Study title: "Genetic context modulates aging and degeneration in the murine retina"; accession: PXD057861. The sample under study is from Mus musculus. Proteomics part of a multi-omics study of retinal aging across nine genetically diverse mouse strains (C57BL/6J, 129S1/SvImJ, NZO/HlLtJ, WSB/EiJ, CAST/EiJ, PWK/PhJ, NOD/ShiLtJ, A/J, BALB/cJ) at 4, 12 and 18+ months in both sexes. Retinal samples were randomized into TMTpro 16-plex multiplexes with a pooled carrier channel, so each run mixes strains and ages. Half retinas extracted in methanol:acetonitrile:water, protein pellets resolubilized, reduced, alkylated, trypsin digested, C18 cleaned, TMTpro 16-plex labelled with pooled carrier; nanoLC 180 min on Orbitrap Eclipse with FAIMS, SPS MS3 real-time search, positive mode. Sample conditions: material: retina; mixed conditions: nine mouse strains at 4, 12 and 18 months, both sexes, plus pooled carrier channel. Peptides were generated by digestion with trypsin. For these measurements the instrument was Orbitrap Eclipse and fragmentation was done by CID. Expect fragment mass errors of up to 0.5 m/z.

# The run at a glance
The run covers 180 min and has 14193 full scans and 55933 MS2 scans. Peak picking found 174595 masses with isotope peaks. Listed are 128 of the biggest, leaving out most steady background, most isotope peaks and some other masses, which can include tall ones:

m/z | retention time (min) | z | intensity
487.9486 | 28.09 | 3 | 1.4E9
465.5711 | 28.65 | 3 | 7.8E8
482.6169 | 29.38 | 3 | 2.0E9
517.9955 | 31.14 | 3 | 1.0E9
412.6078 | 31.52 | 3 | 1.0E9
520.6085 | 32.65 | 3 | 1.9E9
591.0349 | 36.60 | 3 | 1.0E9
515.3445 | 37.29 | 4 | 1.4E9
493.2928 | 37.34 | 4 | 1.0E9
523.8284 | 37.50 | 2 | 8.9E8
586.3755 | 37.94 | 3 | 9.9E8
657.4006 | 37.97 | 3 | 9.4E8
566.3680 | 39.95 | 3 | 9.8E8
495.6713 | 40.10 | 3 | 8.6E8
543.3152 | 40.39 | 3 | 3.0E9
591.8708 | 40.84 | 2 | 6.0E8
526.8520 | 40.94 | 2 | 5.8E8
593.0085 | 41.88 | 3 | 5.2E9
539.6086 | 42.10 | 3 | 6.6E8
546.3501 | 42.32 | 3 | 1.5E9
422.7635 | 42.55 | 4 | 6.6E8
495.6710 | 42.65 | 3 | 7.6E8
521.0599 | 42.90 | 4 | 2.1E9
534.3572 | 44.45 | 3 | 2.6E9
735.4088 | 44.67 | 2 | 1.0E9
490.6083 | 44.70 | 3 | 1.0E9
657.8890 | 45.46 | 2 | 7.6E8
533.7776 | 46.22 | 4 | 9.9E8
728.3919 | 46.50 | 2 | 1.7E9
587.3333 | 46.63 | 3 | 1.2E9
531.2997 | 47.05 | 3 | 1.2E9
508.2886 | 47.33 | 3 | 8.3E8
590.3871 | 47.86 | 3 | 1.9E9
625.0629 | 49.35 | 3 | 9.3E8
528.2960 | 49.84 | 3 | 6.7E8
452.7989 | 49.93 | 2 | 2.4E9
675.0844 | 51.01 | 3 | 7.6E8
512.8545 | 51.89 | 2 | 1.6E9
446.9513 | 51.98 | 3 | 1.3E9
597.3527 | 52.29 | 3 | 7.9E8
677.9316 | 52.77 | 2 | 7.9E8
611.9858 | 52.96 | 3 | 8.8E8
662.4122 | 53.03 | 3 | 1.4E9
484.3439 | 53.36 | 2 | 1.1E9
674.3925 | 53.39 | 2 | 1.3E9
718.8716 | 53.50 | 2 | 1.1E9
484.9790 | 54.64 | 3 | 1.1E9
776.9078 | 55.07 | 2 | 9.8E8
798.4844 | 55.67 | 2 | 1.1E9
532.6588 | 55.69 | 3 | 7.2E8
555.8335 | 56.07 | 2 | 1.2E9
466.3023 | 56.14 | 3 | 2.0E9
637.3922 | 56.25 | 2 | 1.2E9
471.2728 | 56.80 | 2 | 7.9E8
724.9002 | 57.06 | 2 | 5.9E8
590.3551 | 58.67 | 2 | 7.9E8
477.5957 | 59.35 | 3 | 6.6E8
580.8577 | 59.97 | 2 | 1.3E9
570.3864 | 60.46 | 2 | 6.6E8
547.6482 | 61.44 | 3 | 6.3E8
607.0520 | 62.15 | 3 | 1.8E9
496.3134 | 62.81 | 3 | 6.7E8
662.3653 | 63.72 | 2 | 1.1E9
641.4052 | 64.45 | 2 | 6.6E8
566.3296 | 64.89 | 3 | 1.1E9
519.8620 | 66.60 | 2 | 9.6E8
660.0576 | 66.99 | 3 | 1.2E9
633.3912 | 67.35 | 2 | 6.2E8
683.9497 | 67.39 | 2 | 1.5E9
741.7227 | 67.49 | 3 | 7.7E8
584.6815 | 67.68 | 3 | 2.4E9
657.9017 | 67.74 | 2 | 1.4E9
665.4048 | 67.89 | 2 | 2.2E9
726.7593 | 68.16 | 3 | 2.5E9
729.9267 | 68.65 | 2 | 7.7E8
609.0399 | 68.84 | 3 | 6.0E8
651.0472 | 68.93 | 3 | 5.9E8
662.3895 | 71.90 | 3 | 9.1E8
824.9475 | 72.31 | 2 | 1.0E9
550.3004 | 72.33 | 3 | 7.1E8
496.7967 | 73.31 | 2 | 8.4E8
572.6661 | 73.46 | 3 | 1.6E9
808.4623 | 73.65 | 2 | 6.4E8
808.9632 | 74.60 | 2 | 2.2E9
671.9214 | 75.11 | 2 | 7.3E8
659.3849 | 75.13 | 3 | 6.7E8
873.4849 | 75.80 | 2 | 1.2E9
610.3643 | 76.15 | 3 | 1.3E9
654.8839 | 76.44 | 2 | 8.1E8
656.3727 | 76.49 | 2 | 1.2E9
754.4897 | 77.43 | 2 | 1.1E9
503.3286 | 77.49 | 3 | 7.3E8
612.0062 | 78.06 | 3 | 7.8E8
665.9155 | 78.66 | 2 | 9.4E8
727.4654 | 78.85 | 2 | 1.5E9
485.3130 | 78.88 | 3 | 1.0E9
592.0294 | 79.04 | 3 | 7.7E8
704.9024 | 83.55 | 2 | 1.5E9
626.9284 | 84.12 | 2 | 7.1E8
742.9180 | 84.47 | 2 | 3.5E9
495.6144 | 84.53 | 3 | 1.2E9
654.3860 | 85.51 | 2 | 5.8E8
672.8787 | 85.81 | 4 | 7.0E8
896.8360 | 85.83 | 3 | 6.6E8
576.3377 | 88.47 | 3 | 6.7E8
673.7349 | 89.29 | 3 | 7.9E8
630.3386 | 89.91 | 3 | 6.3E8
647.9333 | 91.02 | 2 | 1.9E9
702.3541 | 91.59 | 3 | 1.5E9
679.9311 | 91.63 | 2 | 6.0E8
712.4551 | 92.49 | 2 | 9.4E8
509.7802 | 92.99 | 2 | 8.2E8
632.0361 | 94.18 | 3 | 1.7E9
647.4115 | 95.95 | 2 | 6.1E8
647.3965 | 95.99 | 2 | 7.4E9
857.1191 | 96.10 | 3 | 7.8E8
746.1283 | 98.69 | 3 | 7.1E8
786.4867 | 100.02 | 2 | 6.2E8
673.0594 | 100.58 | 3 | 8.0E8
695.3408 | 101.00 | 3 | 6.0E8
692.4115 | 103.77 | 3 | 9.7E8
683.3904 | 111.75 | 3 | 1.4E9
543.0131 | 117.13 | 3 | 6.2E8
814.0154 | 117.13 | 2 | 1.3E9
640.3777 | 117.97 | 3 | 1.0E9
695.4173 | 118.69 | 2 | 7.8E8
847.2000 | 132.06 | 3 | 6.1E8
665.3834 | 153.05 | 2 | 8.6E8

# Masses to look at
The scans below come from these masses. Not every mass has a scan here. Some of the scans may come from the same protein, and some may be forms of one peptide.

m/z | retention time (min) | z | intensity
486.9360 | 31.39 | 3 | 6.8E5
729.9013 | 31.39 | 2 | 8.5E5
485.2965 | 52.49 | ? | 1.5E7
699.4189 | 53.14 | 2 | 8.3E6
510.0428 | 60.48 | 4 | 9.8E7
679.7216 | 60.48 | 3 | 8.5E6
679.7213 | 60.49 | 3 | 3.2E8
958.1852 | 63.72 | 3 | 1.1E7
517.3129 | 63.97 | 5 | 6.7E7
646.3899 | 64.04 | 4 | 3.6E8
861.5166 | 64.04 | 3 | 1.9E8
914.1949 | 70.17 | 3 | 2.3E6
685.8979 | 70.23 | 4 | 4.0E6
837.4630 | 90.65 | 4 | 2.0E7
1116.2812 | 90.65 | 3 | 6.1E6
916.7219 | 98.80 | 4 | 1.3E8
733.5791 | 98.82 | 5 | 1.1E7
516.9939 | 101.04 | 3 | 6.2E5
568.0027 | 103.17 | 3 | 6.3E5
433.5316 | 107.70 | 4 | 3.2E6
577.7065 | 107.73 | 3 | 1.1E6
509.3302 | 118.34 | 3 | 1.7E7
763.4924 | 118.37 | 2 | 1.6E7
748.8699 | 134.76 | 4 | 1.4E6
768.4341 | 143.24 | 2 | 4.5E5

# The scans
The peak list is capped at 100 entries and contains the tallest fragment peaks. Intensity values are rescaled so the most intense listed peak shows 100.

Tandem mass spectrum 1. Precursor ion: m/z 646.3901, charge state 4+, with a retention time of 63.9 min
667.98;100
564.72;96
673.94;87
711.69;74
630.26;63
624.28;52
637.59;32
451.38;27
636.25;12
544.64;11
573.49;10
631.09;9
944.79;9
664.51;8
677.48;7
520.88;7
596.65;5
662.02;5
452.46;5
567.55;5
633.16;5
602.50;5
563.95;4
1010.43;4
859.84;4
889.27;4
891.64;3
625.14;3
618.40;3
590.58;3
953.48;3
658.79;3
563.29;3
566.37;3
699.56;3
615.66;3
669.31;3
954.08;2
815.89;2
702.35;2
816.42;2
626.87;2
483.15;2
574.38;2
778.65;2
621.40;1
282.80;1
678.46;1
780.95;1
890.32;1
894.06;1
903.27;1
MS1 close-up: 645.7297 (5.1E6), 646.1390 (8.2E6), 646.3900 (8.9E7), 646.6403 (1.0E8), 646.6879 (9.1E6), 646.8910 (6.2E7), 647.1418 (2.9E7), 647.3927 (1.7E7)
Leading candidate: [TMTpro]-IK[TMTpro]HEDTNLASSTIIK[TMTpro]
Certainty: probable, 95%
Alternative assignments: none
Source protein: S-arrestin (Sag, P20443)
Peak assignments: 451.38 is y1+, 452.46 is y1+ M+1, 544.64 is b9+++, 564.72 is y2+, 573.49 is b10+++, 636.25 is b12+++, 673.94 is b13+++, 677.48 is y3+, 678.46 is y3+ M+1, 711.69 is b14+++, 944.79 is b12-H2O++, 953.48 is b12++

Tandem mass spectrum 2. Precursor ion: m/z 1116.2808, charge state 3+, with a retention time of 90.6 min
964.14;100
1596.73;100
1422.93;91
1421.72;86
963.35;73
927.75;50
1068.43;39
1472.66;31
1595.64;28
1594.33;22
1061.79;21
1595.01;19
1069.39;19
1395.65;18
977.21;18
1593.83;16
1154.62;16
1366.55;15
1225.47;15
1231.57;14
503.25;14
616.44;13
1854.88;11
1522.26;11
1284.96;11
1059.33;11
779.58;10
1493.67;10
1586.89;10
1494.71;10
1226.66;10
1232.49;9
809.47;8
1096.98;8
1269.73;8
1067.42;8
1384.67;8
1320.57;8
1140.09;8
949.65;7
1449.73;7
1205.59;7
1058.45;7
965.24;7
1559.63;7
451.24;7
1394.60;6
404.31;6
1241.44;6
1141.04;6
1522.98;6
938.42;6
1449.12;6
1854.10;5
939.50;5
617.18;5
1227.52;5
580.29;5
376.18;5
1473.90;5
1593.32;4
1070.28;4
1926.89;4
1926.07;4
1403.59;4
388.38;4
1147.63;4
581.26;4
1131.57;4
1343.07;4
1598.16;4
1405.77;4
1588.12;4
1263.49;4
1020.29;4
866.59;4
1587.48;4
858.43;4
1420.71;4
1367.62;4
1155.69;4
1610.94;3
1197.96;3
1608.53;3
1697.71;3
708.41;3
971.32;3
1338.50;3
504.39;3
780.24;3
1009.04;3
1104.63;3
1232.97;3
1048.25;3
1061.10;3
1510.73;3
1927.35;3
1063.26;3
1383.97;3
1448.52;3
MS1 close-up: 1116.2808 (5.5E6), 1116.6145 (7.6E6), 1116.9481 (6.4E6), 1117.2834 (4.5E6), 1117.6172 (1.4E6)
Leading candidate: [TMTpro]-VVLYSSDYYVK[TMTpro]PVASEETQEK[TMTpro]
Certainty: secure, 99%
Alternative assignments: none
Source protein: S-arrestin (Sag, P20443)
Peak assignments: 376.18 is a1+, 404.31 is b1+, 451.24 is y1+, 503.25 is b2+, 504.39 is b2+ M+1, 580.29 is y2+, 616.44 is b3+, 708.41 is y3+, 779.58 is b4+, 809.47 is y4+, 866.59 is b5+, 927.75 is y11++, 938.42 is y5+, 963.35 is b11++, 977.21 is y12++, 1058.45 is y13++, 1061.79 is b13++, 1067.42 is y6+, 1068.43 is b7+, 1069.39 is b7+ M+1, 1096.98 is b14++, 1140.09 is y14++, 1154.62 is y7+, 1155.69 is y7+ M+1, 1225.47 is y8+, 1226.66 is y8+ M+1, 1231.57 is b8+, 1232.49 is b8+ M+1, 1269.73 is b17++, 1284.96 is y17++, 1366.55 is y18++ or a9+, 1394.60 is b9+, 1421.72 is y10+, 1422.93 is y19++, 1472.66 is y20++, 1493.67 is b10+, 1494.71 is b10+ M+1, 1854.10 is y11+, 1926.07 is b11+, 1926.89 is b11+ M+1

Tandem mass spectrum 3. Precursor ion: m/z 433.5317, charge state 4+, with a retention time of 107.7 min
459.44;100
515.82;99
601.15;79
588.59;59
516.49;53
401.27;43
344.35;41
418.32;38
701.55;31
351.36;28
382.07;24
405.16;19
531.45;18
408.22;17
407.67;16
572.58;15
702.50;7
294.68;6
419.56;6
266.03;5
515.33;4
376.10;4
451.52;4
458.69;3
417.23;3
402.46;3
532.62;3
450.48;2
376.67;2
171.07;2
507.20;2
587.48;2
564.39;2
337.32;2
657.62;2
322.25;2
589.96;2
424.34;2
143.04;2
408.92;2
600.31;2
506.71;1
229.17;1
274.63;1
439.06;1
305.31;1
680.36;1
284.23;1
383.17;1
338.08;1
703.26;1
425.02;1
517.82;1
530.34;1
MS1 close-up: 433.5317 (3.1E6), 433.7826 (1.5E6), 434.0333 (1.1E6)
Leading candidate: [TMTpro]-ILGLLDTHLK[TMTpro]
Certainty: secure, 99%
Alternative assignments: none
Source protein: Elongation factor 1-gamma (Eef1g, Q9D8N0)
Peak assignments: 344.35 is y6+++, 351.36 is y3++ or b4++, 382.07 is y7+++, 401.27 is y8+++, 408.22 is b5++, 418.32 is b1+, 450.48 is y5-H2O++, 451.52 is y1+, 459.44 is y5++, 515.82 is y6++ or b7++, 531.45 is b2+, 532.62 is b2+ M+1, 572.58 is y7++, 588.59 is b3+, 601.15 is y8++, 701.55 is y3+ or b4+

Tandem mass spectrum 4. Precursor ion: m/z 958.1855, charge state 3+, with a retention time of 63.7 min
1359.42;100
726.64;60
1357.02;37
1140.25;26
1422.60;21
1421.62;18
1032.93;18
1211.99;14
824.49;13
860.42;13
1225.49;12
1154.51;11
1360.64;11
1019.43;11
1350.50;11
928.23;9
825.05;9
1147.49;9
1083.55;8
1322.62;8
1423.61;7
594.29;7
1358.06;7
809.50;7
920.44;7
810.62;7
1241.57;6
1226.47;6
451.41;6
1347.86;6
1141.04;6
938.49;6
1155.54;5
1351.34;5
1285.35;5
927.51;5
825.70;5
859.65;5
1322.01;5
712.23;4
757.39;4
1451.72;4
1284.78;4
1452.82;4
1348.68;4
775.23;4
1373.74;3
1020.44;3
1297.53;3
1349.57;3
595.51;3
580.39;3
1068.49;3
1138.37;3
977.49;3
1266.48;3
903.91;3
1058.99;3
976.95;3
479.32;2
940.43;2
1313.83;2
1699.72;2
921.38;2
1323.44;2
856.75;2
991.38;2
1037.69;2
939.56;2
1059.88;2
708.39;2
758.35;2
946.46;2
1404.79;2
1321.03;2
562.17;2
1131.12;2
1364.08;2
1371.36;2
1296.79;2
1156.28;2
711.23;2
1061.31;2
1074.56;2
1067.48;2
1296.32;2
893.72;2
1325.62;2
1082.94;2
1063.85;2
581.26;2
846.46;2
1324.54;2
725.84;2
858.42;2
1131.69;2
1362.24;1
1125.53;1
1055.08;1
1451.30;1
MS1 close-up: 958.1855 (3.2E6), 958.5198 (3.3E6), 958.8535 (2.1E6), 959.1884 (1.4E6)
Against scan 2, this peptide measures about 474.29 Da lighter. Recurring here: that scan's y4+, y5+, y7+, y8+, y10+, y11++, y12++ and y14++. Shifted by that mass, divided by the ion's charge: scan 2's b7+ to 594.29 (b3+ here), b8+ to 757.39 (b4+ here), b10+ to 1019.43 (b6+ here), b11+ to 1451.72 (b7+ here), b11++ to 726.64 (b7++ here).
Leading candidate: [TMTpro]-SSDYYVK[TMTpro]PVASEETQEK[TMTpro]
Certainty: secure, 99%
Alternative assignments: none
Source protein: S-arrestin (Sag, P20443)
Peak assignments: 479.32 is b2+, 580.39 is y2+, 594.29 is b3+, 726.64 is b7++, 757.39 is b4+, 758.35 is b4+ M+1, 809.50 is y4+, 824.49 is b9++, 860.42 is b10++, 927.51 is y11++, 938.49 is y5+, 939.56 is y5+ M+1, 976.95 is y12++, 1019.43 is b6+, 1020.44 is b6+ M+1, 1032.93 is b13++, 1140.25 is y14++, 1147.49 is b15++, 1154.51 is y7+, 1155.54 is y7+ M+1, 1211.99 is b16++, 1225.49 is y8+, 1226.47 is y8+ M+1, 1421.62 is y10+, 1422.60 is y10+ M+1, 1451.72 is b7+, 1452.82 is b7+ M+1

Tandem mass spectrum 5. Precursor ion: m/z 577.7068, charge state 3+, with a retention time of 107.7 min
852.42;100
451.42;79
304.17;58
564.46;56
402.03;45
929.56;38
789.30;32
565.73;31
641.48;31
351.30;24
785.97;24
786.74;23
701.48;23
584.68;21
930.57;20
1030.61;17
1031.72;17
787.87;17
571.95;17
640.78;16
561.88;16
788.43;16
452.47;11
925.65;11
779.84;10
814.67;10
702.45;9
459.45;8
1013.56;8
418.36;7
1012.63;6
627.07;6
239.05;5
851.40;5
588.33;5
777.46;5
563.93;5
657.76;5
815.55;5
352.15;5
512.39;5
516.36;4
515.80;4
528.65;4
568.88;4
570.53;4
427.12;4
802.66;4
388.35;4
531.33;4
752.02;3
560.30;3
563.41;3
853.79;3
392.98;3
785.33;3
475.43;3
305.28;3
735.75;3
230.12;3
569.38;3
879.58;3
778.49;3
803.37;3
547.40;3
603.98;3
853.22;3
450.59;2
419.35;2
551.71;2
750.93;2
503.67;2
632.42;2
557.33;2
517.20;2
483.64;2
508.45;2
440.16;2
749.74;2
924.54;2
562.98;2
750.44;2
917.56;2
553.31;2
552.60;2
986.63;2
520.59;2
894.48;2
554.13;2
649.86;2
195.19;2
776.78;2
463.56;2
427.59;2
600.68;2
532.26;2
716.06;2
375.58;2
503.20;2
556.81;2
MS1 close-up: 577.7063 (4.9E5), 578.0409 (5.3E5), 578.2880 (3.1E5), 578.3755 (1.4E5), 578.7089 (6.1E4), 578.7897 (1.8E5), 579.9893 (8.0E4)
Same neutral mass as scan 3, in a different charge state and at about the same time. Shared peaks include scan 3's b1+, b2+, b3+ and y1+.
Leading candidate: [TMTpro]-ILGLLDTHLK[TMTpro]
Certainty: secure, 99%
Alternative assignments: none
Source protein: Elongation factor 1-gamma (Eef1g, Q9D8N0)
Peak assignments: 351.30 is y3++ or b4++, 402.03 is y4++, 418.36 is b1+, 419.35 is b1+ M+1, 451.42 is y1+, 452.47 is y1+ M+1, 531.33 is b2+, 547.40 is y2-NH3+, 564.46 is y2+, 571.95 is precursor-H2O+++, 584.68 is b8++, 588.33 is b3+, 640.78 is b9++, 701.48 is y3+ or b4+, 814.67 is b5+, 815.55 is b5+ M+1, 917.56 is y5+, 929.56 is b6+, 930.57 is b6+ M+1, 1030.61 is y6+ or b7+

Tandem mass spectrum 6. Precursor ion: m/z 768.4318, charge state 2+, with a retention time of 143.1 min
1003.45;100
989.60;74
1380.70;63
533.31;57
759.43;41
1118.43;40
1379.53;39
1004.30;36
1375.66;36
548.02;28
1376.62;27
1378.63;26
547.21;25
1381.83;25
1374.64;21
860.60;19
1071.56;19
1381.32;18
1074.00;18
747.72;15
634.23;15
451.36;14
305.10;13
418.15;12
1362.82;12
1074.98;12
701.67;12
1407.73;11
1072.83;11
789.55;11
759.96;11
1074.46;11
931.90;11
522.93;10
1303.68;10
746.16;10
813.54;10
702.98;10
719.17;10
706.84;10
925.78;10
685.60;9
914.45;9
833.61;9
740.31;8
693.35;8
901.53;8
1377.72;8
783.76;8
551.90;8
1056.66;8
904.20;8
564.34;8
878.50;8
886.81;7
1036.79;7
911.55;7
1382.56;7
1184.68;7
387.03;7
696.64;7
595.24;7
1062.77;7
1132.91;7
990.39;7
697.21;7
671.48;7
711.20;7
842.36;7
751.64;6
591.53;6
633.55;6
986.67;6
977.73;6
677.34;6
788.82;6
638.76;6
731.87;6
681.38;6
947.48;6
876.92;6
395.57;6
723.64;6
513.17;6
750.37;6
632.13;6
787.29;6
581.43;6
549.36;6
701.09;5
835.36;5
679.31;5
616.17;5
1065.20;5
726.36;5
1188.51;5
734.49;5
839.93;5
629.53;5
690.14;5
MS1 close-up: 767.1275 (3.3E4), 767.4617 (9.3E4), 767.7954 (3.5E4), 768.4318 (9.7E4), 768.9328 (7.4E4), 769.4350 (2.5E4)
Leading candidate: [TMTpro]-LDTLLEWWR
Certainty: probable, 95%
Alternative assignments: none
Source protein: Transmembrane protein 168 (Tmem168, Q91VX9)
Peak assignments: 418.15 is b1+, 533.31 is b2+, 547.21 is y3+, 616.17 is b3-H2O+, 634.23 is b3+, 759.43 is precursor-H2O++, 789.55 is y5+, 842.36 is b5-H2O+, 860.60 is b5+, 989.60 is b6+, 1003.45 is y7+, 1004.30 is y7+ M+1, 1118.43 is y8+

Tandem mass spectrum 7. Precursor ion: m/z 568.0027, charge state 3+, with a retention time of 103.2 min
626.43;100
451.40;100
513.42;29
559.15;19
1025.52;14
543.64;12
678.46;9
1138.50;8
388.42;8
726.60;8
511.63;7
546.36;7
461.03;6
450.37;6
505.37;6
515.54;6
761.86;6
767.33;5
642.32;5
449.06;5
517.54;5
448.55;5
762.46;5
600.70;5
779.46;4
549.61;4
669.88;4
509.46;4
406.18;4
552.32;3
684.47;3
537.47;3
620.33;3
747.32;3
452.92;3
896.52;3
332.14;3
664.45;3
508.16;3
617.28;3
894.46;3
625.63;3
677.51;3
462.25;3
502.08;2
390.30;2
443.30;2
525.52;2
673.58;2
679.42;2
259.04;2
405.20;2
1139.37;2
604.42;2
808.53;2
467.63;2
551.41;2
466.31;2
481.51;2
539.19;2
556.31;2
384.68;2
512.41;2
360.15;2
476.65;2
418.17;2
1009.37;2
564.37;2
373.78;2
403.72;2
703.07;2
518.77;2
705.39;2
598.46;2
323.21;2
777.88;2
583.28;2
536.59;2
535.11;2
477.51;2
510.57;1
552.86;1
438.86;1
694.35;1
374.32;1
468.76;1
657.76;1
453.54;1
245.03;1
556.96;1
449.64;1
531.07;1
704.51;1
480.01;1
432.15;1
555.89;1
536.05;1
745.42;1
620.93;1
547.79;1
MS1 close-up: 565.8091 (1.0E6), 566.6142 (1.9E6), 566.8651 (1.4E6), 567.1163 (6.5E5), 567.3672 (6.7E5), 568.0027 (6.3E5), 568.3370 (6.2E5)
Leading candidate: [TMTpro]-LFITDDELK[TMTpro]
Certainty: secure, 99%
Alternative assignments: none
Source protein: Transient receptor potential cation channel subfamily M member 3 (Trpm3, J9SQF3)
Peak assignments: 451.40 is y1+, 626.43 is b8++, 678.46 is b3+, 679.42 is b3+ M+1, 779.46 is b4+, 808.53 is y4+, 894.46 is b5+, 1138.50 is b7+, 1139.37 is b7+ M+1

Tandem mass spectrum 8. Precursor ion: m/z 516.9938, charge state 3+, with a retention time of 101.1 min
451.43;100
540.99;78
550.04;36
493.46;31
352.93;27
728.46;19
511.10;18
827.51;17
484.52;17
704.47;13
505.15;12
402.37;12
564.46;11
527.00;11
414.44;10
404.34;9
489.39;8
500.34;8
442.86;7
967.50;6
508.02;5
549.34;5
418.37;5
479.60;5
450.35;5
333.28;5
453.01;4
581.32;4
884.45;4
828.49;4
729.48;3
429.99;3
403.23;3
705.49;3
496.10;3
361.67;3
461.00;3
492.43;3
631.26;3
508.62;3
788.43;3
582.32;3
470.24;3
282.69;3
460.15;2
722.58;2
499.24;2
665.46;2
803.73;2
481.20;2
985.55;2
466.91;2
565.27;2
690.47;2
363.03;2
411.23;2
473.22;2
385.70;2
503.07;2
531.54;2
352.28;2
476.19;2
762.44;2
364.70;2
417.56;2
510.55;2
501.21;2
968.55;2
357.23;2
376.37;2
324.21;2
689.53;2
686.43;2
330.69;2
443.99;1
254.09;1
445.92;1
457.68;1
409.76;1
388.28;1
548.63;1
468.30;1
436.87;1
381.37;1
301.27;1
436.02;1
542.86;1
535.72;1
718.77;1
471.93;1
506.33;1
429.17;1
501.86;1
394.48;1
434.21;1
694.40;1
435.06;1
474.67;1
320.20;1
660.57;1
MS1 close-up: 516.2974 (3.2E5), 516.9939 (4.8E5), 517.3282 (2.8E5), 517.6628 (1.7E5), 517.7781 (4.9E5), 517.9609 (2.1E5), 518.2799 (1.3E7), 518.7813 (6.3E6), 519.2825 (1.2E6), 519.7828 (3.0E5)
Leading candidate: [TMTpro]-YIFVGTLK[TMTpro]
Certainty: secure, 99%
Alternative assignments: none
Source protein: OTU domain-containing protein 7B (Otud7b, B2RUR8)
Peak assignments: 352.93 is y4-H2O++, 402.37 is y5-H2O++, 414.44 is b4++, 442.86 is b5++, 451.43 is y1+, 484.52 is b6-H2O++, 493.46 is b6++, 511.10 is precursor-H2O+++, 540.99 is b7-H2O++, 550.04 is b7++, 564.46 is y2+, 565.27 is y2+ M+1, 581.32 is b2+, 665.46 is y3+, 704.47 is y4-H2O+, 705.49 is y4-H2O+ M+1, 722.58 is y4+, 728.46 is b3+, 729.48 is b3+ M+1, 827.51 is b4+, 828.49 is b4+ M+1, 884.45 is b5+, 985.55 is b6+

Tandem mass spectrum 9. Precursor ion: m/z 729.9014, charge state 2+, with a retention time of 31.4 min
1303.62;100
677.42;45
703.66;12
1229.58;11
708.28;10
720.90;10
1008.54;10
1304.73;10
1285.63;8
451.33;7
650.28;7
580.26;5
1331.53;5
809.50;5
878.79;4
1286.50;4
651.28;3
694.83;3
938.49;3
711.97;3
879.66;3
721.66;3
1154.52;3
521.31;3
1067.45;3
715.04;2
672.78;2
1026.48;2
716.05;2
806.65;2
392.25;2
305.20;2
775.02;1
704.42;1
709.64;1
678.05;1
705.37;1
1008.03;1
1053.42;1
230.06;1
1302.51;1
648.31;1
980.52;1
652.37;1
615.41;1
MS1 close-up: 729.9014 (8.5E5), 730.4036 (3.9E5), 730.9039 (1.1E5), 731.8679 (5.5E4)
Compared with scan 4, the neutral mass is about 1413.75 Da lighter. The peaks in common include scan 4's y2+, y4+ and y5+.
Leading candidate: [TMTpro]-SEETQEK[TMTpro]
Certainty: secure, 99%
Alternative assignments: none
Source protein: S-arrestin (Sag, P20443)
Peak assignments: 451.33 is y1+, 521.31 is b2+, 580.26 is y2+, 650.28 is b3+, 651.28 is b3+ M+1, 708.28 is y3+, 720.90 is precursor-H2O++, 809.50 is y4+, 938.49 is y5+, 1008.54 is b6+, 1067.45 is y6+

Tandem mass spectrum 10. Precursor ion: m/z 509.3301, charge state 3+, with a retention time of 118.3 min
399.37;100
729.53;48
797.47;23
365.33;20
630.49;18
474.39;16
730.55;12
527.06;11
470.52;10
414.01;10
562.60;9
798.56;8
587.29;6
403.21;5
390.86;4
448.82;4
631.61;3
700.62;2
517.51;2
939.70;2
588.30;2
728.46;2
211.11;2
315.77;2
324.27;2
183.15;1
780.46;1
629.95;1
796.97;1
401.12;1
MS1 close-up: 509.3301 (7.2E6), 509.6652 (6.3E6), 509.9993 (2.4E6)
Leading candidate: [TMTpro]-LVLVPLLANNR
Certainty: secure, 99%
Alternative assignments: none
Source protein: S-arrestin (Sag, P20443)
Peak assignments: 365.33 is b4++, 399.37 is y7++, 403.21 is y3+, 414.01 is b5++, 448.82 is y8++, 470.52 is b6++, 474.39 is y4+, 527.06 is b7++, 562.60 is b8++, 587.29 is y5+, 588.30 is y5+ M+1, 630.49 is b3+, 631.61 is b3+ M+1, 700.62 is y6+, 729.53 is b4+, 730.55 is b4+ M+1, 797.47 is y7+, 798.56 is y7+ M+1, 939.70 is b6+

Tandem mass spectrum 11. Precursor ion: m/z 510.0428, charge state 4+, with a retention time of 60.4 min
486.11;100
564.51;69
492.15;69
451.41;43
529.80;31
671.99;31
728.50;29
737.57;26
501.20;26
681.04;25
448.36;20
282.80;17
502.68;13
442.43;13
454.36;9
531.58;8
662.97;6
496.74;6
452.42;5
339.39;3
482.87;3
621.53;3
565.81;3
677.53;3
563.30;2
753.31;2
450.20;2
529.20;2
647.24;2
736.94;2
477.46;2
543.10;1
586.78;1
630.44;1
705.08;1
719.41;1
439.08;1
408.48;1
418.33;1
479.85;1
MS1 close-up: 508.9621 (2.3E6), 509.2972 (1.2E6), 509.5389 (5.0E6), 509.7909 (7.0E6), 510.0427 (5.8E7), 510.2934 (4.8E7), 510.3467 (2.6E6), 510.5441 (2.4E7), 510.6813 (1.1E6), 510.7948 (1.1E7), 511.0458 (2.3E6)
Compared with scan 1, the neutral mass is about 545.39 Da lighter. Shared peaks include that scan's y1+, y2+ and y3+. Moved by the same mass, divided by the ion's charge: that scan's b12++ to 681.04 (b10++ here).
Leading candidate: [TMTpro]-HEDTNLASSTIIK[TMTpro]
Certainty: secure, 98%
Alternative assignments: none
Source protein: S-arrestin (Sag, P20443)
Peak assignments: 282.80 is y2++, 339.39 is y3++, 442.43 is b1+, 451.41 is y1+, 452.42 is y1+ M+1, 564.51 is y2+, 621.53 is b9-H2O++, 671.99 is b10-H2O++, 677.53 is y3+, 681.04 is b10++, 728.50 is b11-H2O++, 737.57 is b11++

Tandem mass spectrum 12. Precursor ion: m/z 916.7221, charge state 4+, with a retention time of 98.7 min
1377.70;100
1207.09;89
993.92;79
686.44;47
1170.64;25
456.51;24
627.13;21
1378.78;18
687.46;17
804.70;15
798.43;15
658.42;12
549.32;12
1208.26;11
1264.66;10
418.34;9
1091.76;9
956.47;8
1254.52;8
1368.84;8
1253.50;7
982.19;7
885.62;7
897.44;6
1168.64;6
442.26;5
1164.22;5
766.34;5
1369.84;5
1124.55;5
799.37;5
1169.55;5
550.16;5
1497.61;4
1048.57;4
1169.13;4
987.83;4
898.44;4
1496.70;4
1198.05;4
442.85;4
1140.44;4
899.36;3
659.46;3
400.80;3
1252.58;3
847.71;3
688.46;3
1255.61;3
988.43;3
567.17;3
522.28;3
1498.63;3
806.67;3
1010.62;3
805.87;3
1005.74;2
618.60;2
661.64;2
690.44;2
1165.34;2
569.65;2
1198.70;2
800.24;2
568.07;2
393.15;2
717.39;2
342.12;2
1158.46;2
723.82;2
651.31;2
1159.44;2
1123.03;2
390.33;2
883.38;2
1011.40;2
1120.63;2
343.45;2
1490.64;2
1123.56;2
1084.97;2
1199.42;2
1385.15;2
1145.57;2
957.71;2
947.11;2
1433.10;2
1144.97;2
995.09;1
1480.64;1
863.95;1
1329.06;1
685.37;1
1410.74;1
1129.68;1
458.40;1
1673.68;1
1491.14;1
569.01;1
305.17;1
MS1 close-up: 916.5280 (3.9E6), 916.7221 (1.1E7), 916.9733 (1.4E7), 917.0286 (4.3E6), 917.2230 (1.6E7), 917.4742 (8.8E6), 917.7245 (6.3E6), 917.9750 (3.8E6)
Leading candidate: [TMTpro]-LMHPQPEDPAK[TMTpro]ESVQDENLVFEEFAR
Certainty: secure, 99%
Alternative assignments: none
Source protein: S-arrestin (Sag, P20443)
Peak assignments: 418.34 is b1+, 456.51 is b5++, 522.28 is y4+, 549.32 is b2+, 550.16 is b2+ M+1, 627.13 is b8++, 658.42 is a3+, 686.44 is b3+, 687.46 is b3+ M+1, 798.43 is y6+, 799.37 is y6+ M+1, 804.70 is b16+++ or y18+++, 897.44 is y7+, 898.44 is y7+ M+1, 956.47 is b20+++, 993.92 is y23+++, 1010.62 is y8+, 1124.55 is y9+, 1207.09 is y18++, 1252.58 is b8+, 1253.50 is y10+, 1496.70 is y12+, 1497.61 is y12+ M+1

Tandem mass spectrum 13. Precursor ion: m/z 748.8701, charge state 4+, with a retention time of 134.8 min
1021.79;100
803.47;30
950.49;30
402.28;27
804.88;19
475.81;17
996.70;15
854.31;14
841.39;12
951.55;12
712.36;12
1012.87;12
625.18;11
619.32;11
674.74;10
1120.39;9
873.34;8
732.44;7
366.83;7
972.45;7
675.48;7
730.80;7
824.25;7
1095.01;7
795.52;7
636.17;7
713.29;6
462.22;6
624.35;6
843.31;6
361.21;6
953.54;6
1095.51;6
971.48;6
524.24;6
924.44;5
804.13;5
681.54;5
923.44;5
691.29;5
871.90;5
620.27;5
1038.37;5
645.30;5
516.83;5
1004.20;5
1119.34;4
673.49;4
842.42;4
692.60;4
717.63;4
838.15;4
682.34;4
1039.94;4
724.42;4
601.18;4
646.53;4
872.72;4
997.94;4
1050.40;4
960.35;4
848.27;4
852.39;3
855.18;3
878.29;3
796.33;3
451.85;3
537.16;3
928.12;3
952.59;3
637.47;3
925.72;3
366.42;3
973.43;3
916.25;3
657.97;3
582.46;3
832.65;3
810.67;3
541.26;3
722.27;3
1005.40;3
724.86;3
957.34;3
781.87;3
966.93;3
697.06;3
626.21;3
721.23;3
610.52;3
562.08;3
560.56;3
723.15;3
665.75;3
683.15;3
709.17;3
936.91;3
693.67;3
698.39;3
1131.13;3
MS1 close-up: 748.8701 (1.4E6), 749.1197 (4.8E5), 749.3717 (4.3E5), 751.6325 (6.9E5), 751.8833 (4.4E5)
Leading candidate: [TMTpro]-GQELAFPLSPDWQVDYESYTWR as its M+1 isotope
Certainty: secure, 99%
Alternative assignments: none
Source protein: Elongation factor 1-gamma (Eef1g, Q9D8N0)
Peak assignments: 361.21 is y2+, 402.28 is b5++, 475.81 is b6++, 619.32 is b3+, 620.27 is b3+ M+1, 625.18 is y4+, 626.21 is y4+ M+1, 712.36 is y5+, 713.29 is y5+ M+1, 732.44 is b4+, 803.47 is b5+, 841.39 is y6+, 842.42 is y6+ M+1, 873.34 is y13++, 950.49 is b6+, 951.55 is b6+ M+1, 1021.79 is y16++

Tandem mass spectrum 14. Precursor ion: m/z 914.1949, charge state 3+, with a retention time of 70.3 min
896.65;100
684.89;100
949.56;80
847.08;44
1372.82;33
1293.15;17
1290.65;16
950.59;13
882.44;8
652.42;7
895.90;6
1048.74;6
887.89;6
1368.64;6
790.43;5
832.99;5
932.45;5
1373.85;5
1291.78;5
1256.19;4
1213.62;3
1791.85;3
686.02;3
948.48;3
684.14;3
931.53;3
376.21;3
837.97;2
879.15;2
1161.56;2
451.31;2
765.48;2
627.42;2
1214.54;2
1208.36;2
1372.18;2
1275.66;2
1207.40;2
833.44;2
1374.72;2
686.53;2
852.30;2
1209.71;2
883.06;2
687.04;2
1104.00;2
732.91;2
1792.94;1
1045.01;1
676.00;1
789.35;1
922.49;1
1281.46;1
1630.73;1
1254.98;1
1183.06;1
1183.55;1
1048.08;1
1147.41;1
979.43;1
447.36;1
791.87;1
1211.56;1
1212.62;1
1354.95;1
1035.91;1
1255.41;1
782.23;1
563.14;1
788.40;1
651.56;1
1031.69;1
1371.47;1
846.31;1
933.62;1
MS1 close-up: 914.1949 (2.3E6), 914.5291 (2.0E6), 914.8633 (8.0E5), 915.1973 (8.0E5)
Leading candidate: [TMTpro]-AASGTK[TMTpro]EDPNLVPSISNK[TMTpro]
Certainty: secure, 99%
Alternative assignments: none
Source protein: Cytochrome c oxidase subunit 5B, mitochondrial (Cox5b, P19536)
Peak assignments: 376.21 is b1+, 451.31 is y1+, 627.42 is b7++, 652.42 is y3+, 684.89 is b8++, 765.48 is y4+, 790.43 is b10++, 837.97 is b11-H2O++, 847.08 is b11++, 896.65 is b12++, 931.53 is y6-H2O+, 932.45 is y6-NH3+, 933.62 is y6-NH3+ M+1, 949.56 is y6+, 950.59 is y6+ M+1, 1048.74 is y7+, 1161.56 is y8+, 1275.66 is y9+, 1368.64 is b8+, 1372.82 is y10+, 1373.85 is y10+ M+1, 1791.85 is b12+, 1792.94 is b12+ M+1

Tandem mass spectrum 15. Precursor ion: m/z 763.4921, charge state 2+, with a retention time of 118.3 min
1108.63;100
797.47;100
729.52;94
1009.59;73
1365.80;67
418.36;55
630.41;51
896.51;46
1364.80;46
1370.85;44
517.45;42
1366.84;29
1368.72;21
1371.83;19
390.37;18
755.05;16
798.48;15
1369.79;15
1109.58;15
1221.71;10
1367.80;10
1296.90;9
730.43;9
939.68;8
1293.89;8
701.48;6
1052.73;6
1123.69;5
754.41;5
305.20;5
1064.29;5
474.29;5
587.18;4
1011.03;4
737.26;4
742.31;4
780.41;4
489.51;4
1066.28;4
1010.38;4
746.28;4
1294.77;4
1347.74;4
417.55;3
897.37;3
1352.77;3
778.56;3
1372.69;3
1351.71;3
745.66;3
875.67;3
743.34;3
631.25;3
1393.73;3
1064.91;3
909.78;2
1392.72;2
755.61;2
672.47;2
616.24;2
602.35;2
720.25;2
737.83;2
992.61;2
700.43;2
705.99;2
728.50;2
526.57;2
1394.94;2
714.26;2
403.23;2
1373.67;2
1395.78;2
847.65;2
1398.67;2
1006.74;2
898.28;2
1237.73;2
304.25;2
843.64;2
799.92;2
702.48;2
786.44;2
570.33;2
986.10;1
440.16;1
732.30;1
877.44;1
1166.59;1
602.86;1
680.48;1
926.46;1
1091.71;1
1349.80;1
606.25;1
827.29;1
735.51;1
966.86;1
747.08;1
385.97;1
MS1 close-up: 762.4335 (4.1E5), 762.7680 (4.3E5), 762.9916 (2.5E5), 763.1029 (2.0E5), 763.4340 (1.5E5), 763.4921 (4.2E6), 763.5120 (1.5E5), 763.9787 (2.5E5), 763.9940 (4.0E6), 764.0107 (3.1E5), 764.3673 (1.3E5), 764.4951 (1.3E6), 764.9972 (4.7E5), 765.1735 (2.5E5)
The same neutral mass as scan 10, in a different charge state and at about the same time. Shared peaks include scan 10's b3+, b4+, b6+, y4+ and y7+.
Leading candidate: [TMTpro]-LVLVPLLANNR
Certainty: secure, 99%
Alternative assignments: none
Source protein: S-arrestin (Sag, P20443)
Peak assignments: 390.37 is a1+, 418.36 is b1+, 474.29 is y4+, 489.51 is a2+, 517.45 is b2+, 630.41 is b3+, 631.25 is b3+ M+1, 701.48 is a4+, 729.52 is b4+, 730.43 is b4+ M+1, 780.41 is y7-NH3+, 797.47 is y7+, 798.48 is y7+ M+1, 896.51 is y8+, 897.37 is y8+ M+1, 939.68 is b6+, 1009.59 is y9+, 1052.73 is b7+, 1108.63 is y10+, 1109.58 is y10+ M+1, 1123.69 is b8+

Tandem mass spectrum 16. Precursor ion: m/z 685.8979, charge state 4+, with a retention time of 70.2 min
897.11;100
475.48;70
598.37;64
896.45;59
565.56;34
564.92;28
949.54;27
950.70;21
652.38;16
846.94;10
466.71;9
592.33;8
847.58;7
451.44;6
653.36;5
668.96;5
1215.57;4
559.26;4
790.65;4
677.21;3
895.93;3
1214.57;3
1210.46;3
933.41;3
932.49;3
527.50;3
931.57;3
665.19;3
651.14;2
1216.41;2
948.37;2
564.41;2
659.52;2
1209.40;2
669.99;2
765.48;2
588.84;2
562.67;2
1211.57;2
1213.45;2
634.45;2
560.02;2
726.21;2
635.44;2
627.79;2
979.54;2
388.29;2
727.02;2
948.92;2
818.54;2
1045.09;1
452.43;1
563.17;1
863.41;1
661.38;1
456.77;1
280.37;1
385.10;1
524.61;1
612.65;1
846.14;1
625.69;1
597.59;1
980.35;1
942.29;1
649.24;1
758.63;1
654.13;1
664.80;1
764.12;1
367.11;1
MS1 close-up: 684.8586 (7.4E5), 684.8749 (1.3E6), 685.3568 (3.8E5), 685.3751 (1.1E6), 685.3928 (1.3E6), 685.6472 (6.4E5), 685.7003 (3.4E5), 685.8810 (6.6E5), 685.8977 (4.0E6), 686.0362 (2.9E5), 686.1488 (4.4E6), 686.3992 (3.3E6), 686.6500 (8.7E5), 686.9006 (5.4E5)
Same neutral mass as scan 14, in a different charge state and at about the same time. Shared peaks include scan 14's b10++, b11++, b12++, y1+, y3+ and y6+.
Leading candidate: [TMTpro]-AASGTK[TMTpro]EDPNLVPSISNK[TMTpro]
Certainty: secure, 99%
Alternative assignments: none
Source protein: Cytochrome c oxidase subunit 5B, mitochondrial (Cox5b, P19536)
Peak assignments: 451.44 is y1+, 452.43 is y1+ M+1, 475.48 is y6++, 565.56 is y2+, 652.38 is y3+, 653.36 is y3+ M+1, 790.65 is b10++, 846.94 is b11++, 896.45 is b12++, 931.57 is y6-H2O+, 932.49 is y6-NH3+, 949.54 is y6+

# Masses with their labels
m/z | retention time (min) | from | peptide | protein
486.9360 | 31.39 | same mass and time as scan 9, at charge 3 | [TMTpro]-SEETQEK[TMTpro] | Sag
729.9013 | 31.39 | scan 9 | [TMTpro]-SEETQEK[TMTpro] | Sag
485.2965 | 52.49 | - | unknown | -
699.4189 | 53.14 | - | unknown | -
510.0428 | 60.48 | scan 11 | [TMTpro]-HEDTNLASSTIIK[TMTpro] | Sag
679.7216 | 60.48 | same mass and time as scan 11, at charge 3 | [TMTpro]-HEDTNLASSTIIK[TMTpro] | Sag
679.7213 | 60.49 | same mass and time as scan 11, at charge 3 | [TMTpro]-HEDTNLASSTIIK[TMTpro] | Sag
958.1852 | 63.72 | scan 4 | [TMTpro]-SSDYYVK[TMTpro]PVASEETQEK[TMTpro] | Sag
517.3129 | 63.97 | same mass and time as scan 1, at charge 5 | [TMTpro]-IK[TMTpro]HEDTNLASSTIIK[TMTpro] | Sag
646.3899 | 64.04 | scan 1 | [TMTpro]-IK[TMTpro]HEDTNLASSTIIK[TMTpro] | Sag
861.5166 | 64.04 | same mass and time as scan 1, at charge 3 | [TMTpro]-IK[TMTpro]HEDTNLASSTIIK[TMTpro] | Sag
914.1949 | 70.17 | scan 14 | [TMTpro]-AASGTK[TMTpro]EDPNLVPSISNK[TMTpro] | Cox5b
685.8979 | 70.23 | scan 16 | [TMTpro]-AASGTK[TMTpro]EDPNLVPSISNK[TMTpro] | Cox5b
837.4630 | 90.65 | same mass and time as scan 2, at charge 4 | [TMTpro]-VVLYSSDYYVK[TMTpro]PVASEETQEK[TMTpro] | Sag
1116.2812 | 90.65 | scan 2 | [TMTpro]-VVLYSSDYYVK[TMTpro]PVASEETQEK[TMTpro] | Sag
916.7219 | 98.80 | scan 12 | [TMTpro]-LMHPQPEDPAK[TMTpro]ESVQDENLVFEEFAR | Sag
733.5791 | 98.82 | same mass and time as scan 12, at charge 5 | [TMTpro]-LMHPQPEDPAK[TMTpro]ESVQDENLVFEEFAR | Sag
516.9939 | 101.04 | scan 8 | [TMTpro]-YIFVGTLK[TMTpro] | Otud7b
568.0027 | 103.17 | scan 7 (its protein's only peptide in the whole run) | [TMTpro]-LFITDDELK[TMTpro] | Trpm3 (rests on one peptide)
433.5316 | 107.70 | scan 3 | [TMTpro]-ILGLLDTHLK[TMTpro] | Eef1g
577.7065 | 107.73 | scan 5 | [TMTpro]-ILGLLDTHLK[TMTpro] | Eef1g
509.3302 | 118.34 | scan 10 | [TMTpro]-LVLVPLLANNR | Sag
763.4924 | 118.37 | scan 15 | [TMTpro]-LVLVPLLANNR | Sag
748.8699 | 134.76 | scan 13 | [TMTpro]-GQELAFPLSPDWQVDYESYTWR as its M+1 isotope | Eef1g
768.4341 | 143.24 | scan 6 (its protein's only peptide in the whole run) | [TMTpro]-LDTLLEWWR | Tmem168 (rests on one peptide)

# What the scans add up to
- Scans 1, 2, 4, 9, 10, 11, 12 and 15: 7 peptides of S-arrestin (Sag, P20443). These scans cover residues 248-268, 279-289, 300-314 and 356-381 of its 403 residues.
- Scans 3, 5 and 13: 2 peptides of Elongation factor 1-gamma (Eef1g, Q9D8N0). These scans cover residues 138-147 and 379-400 of its 437 residues.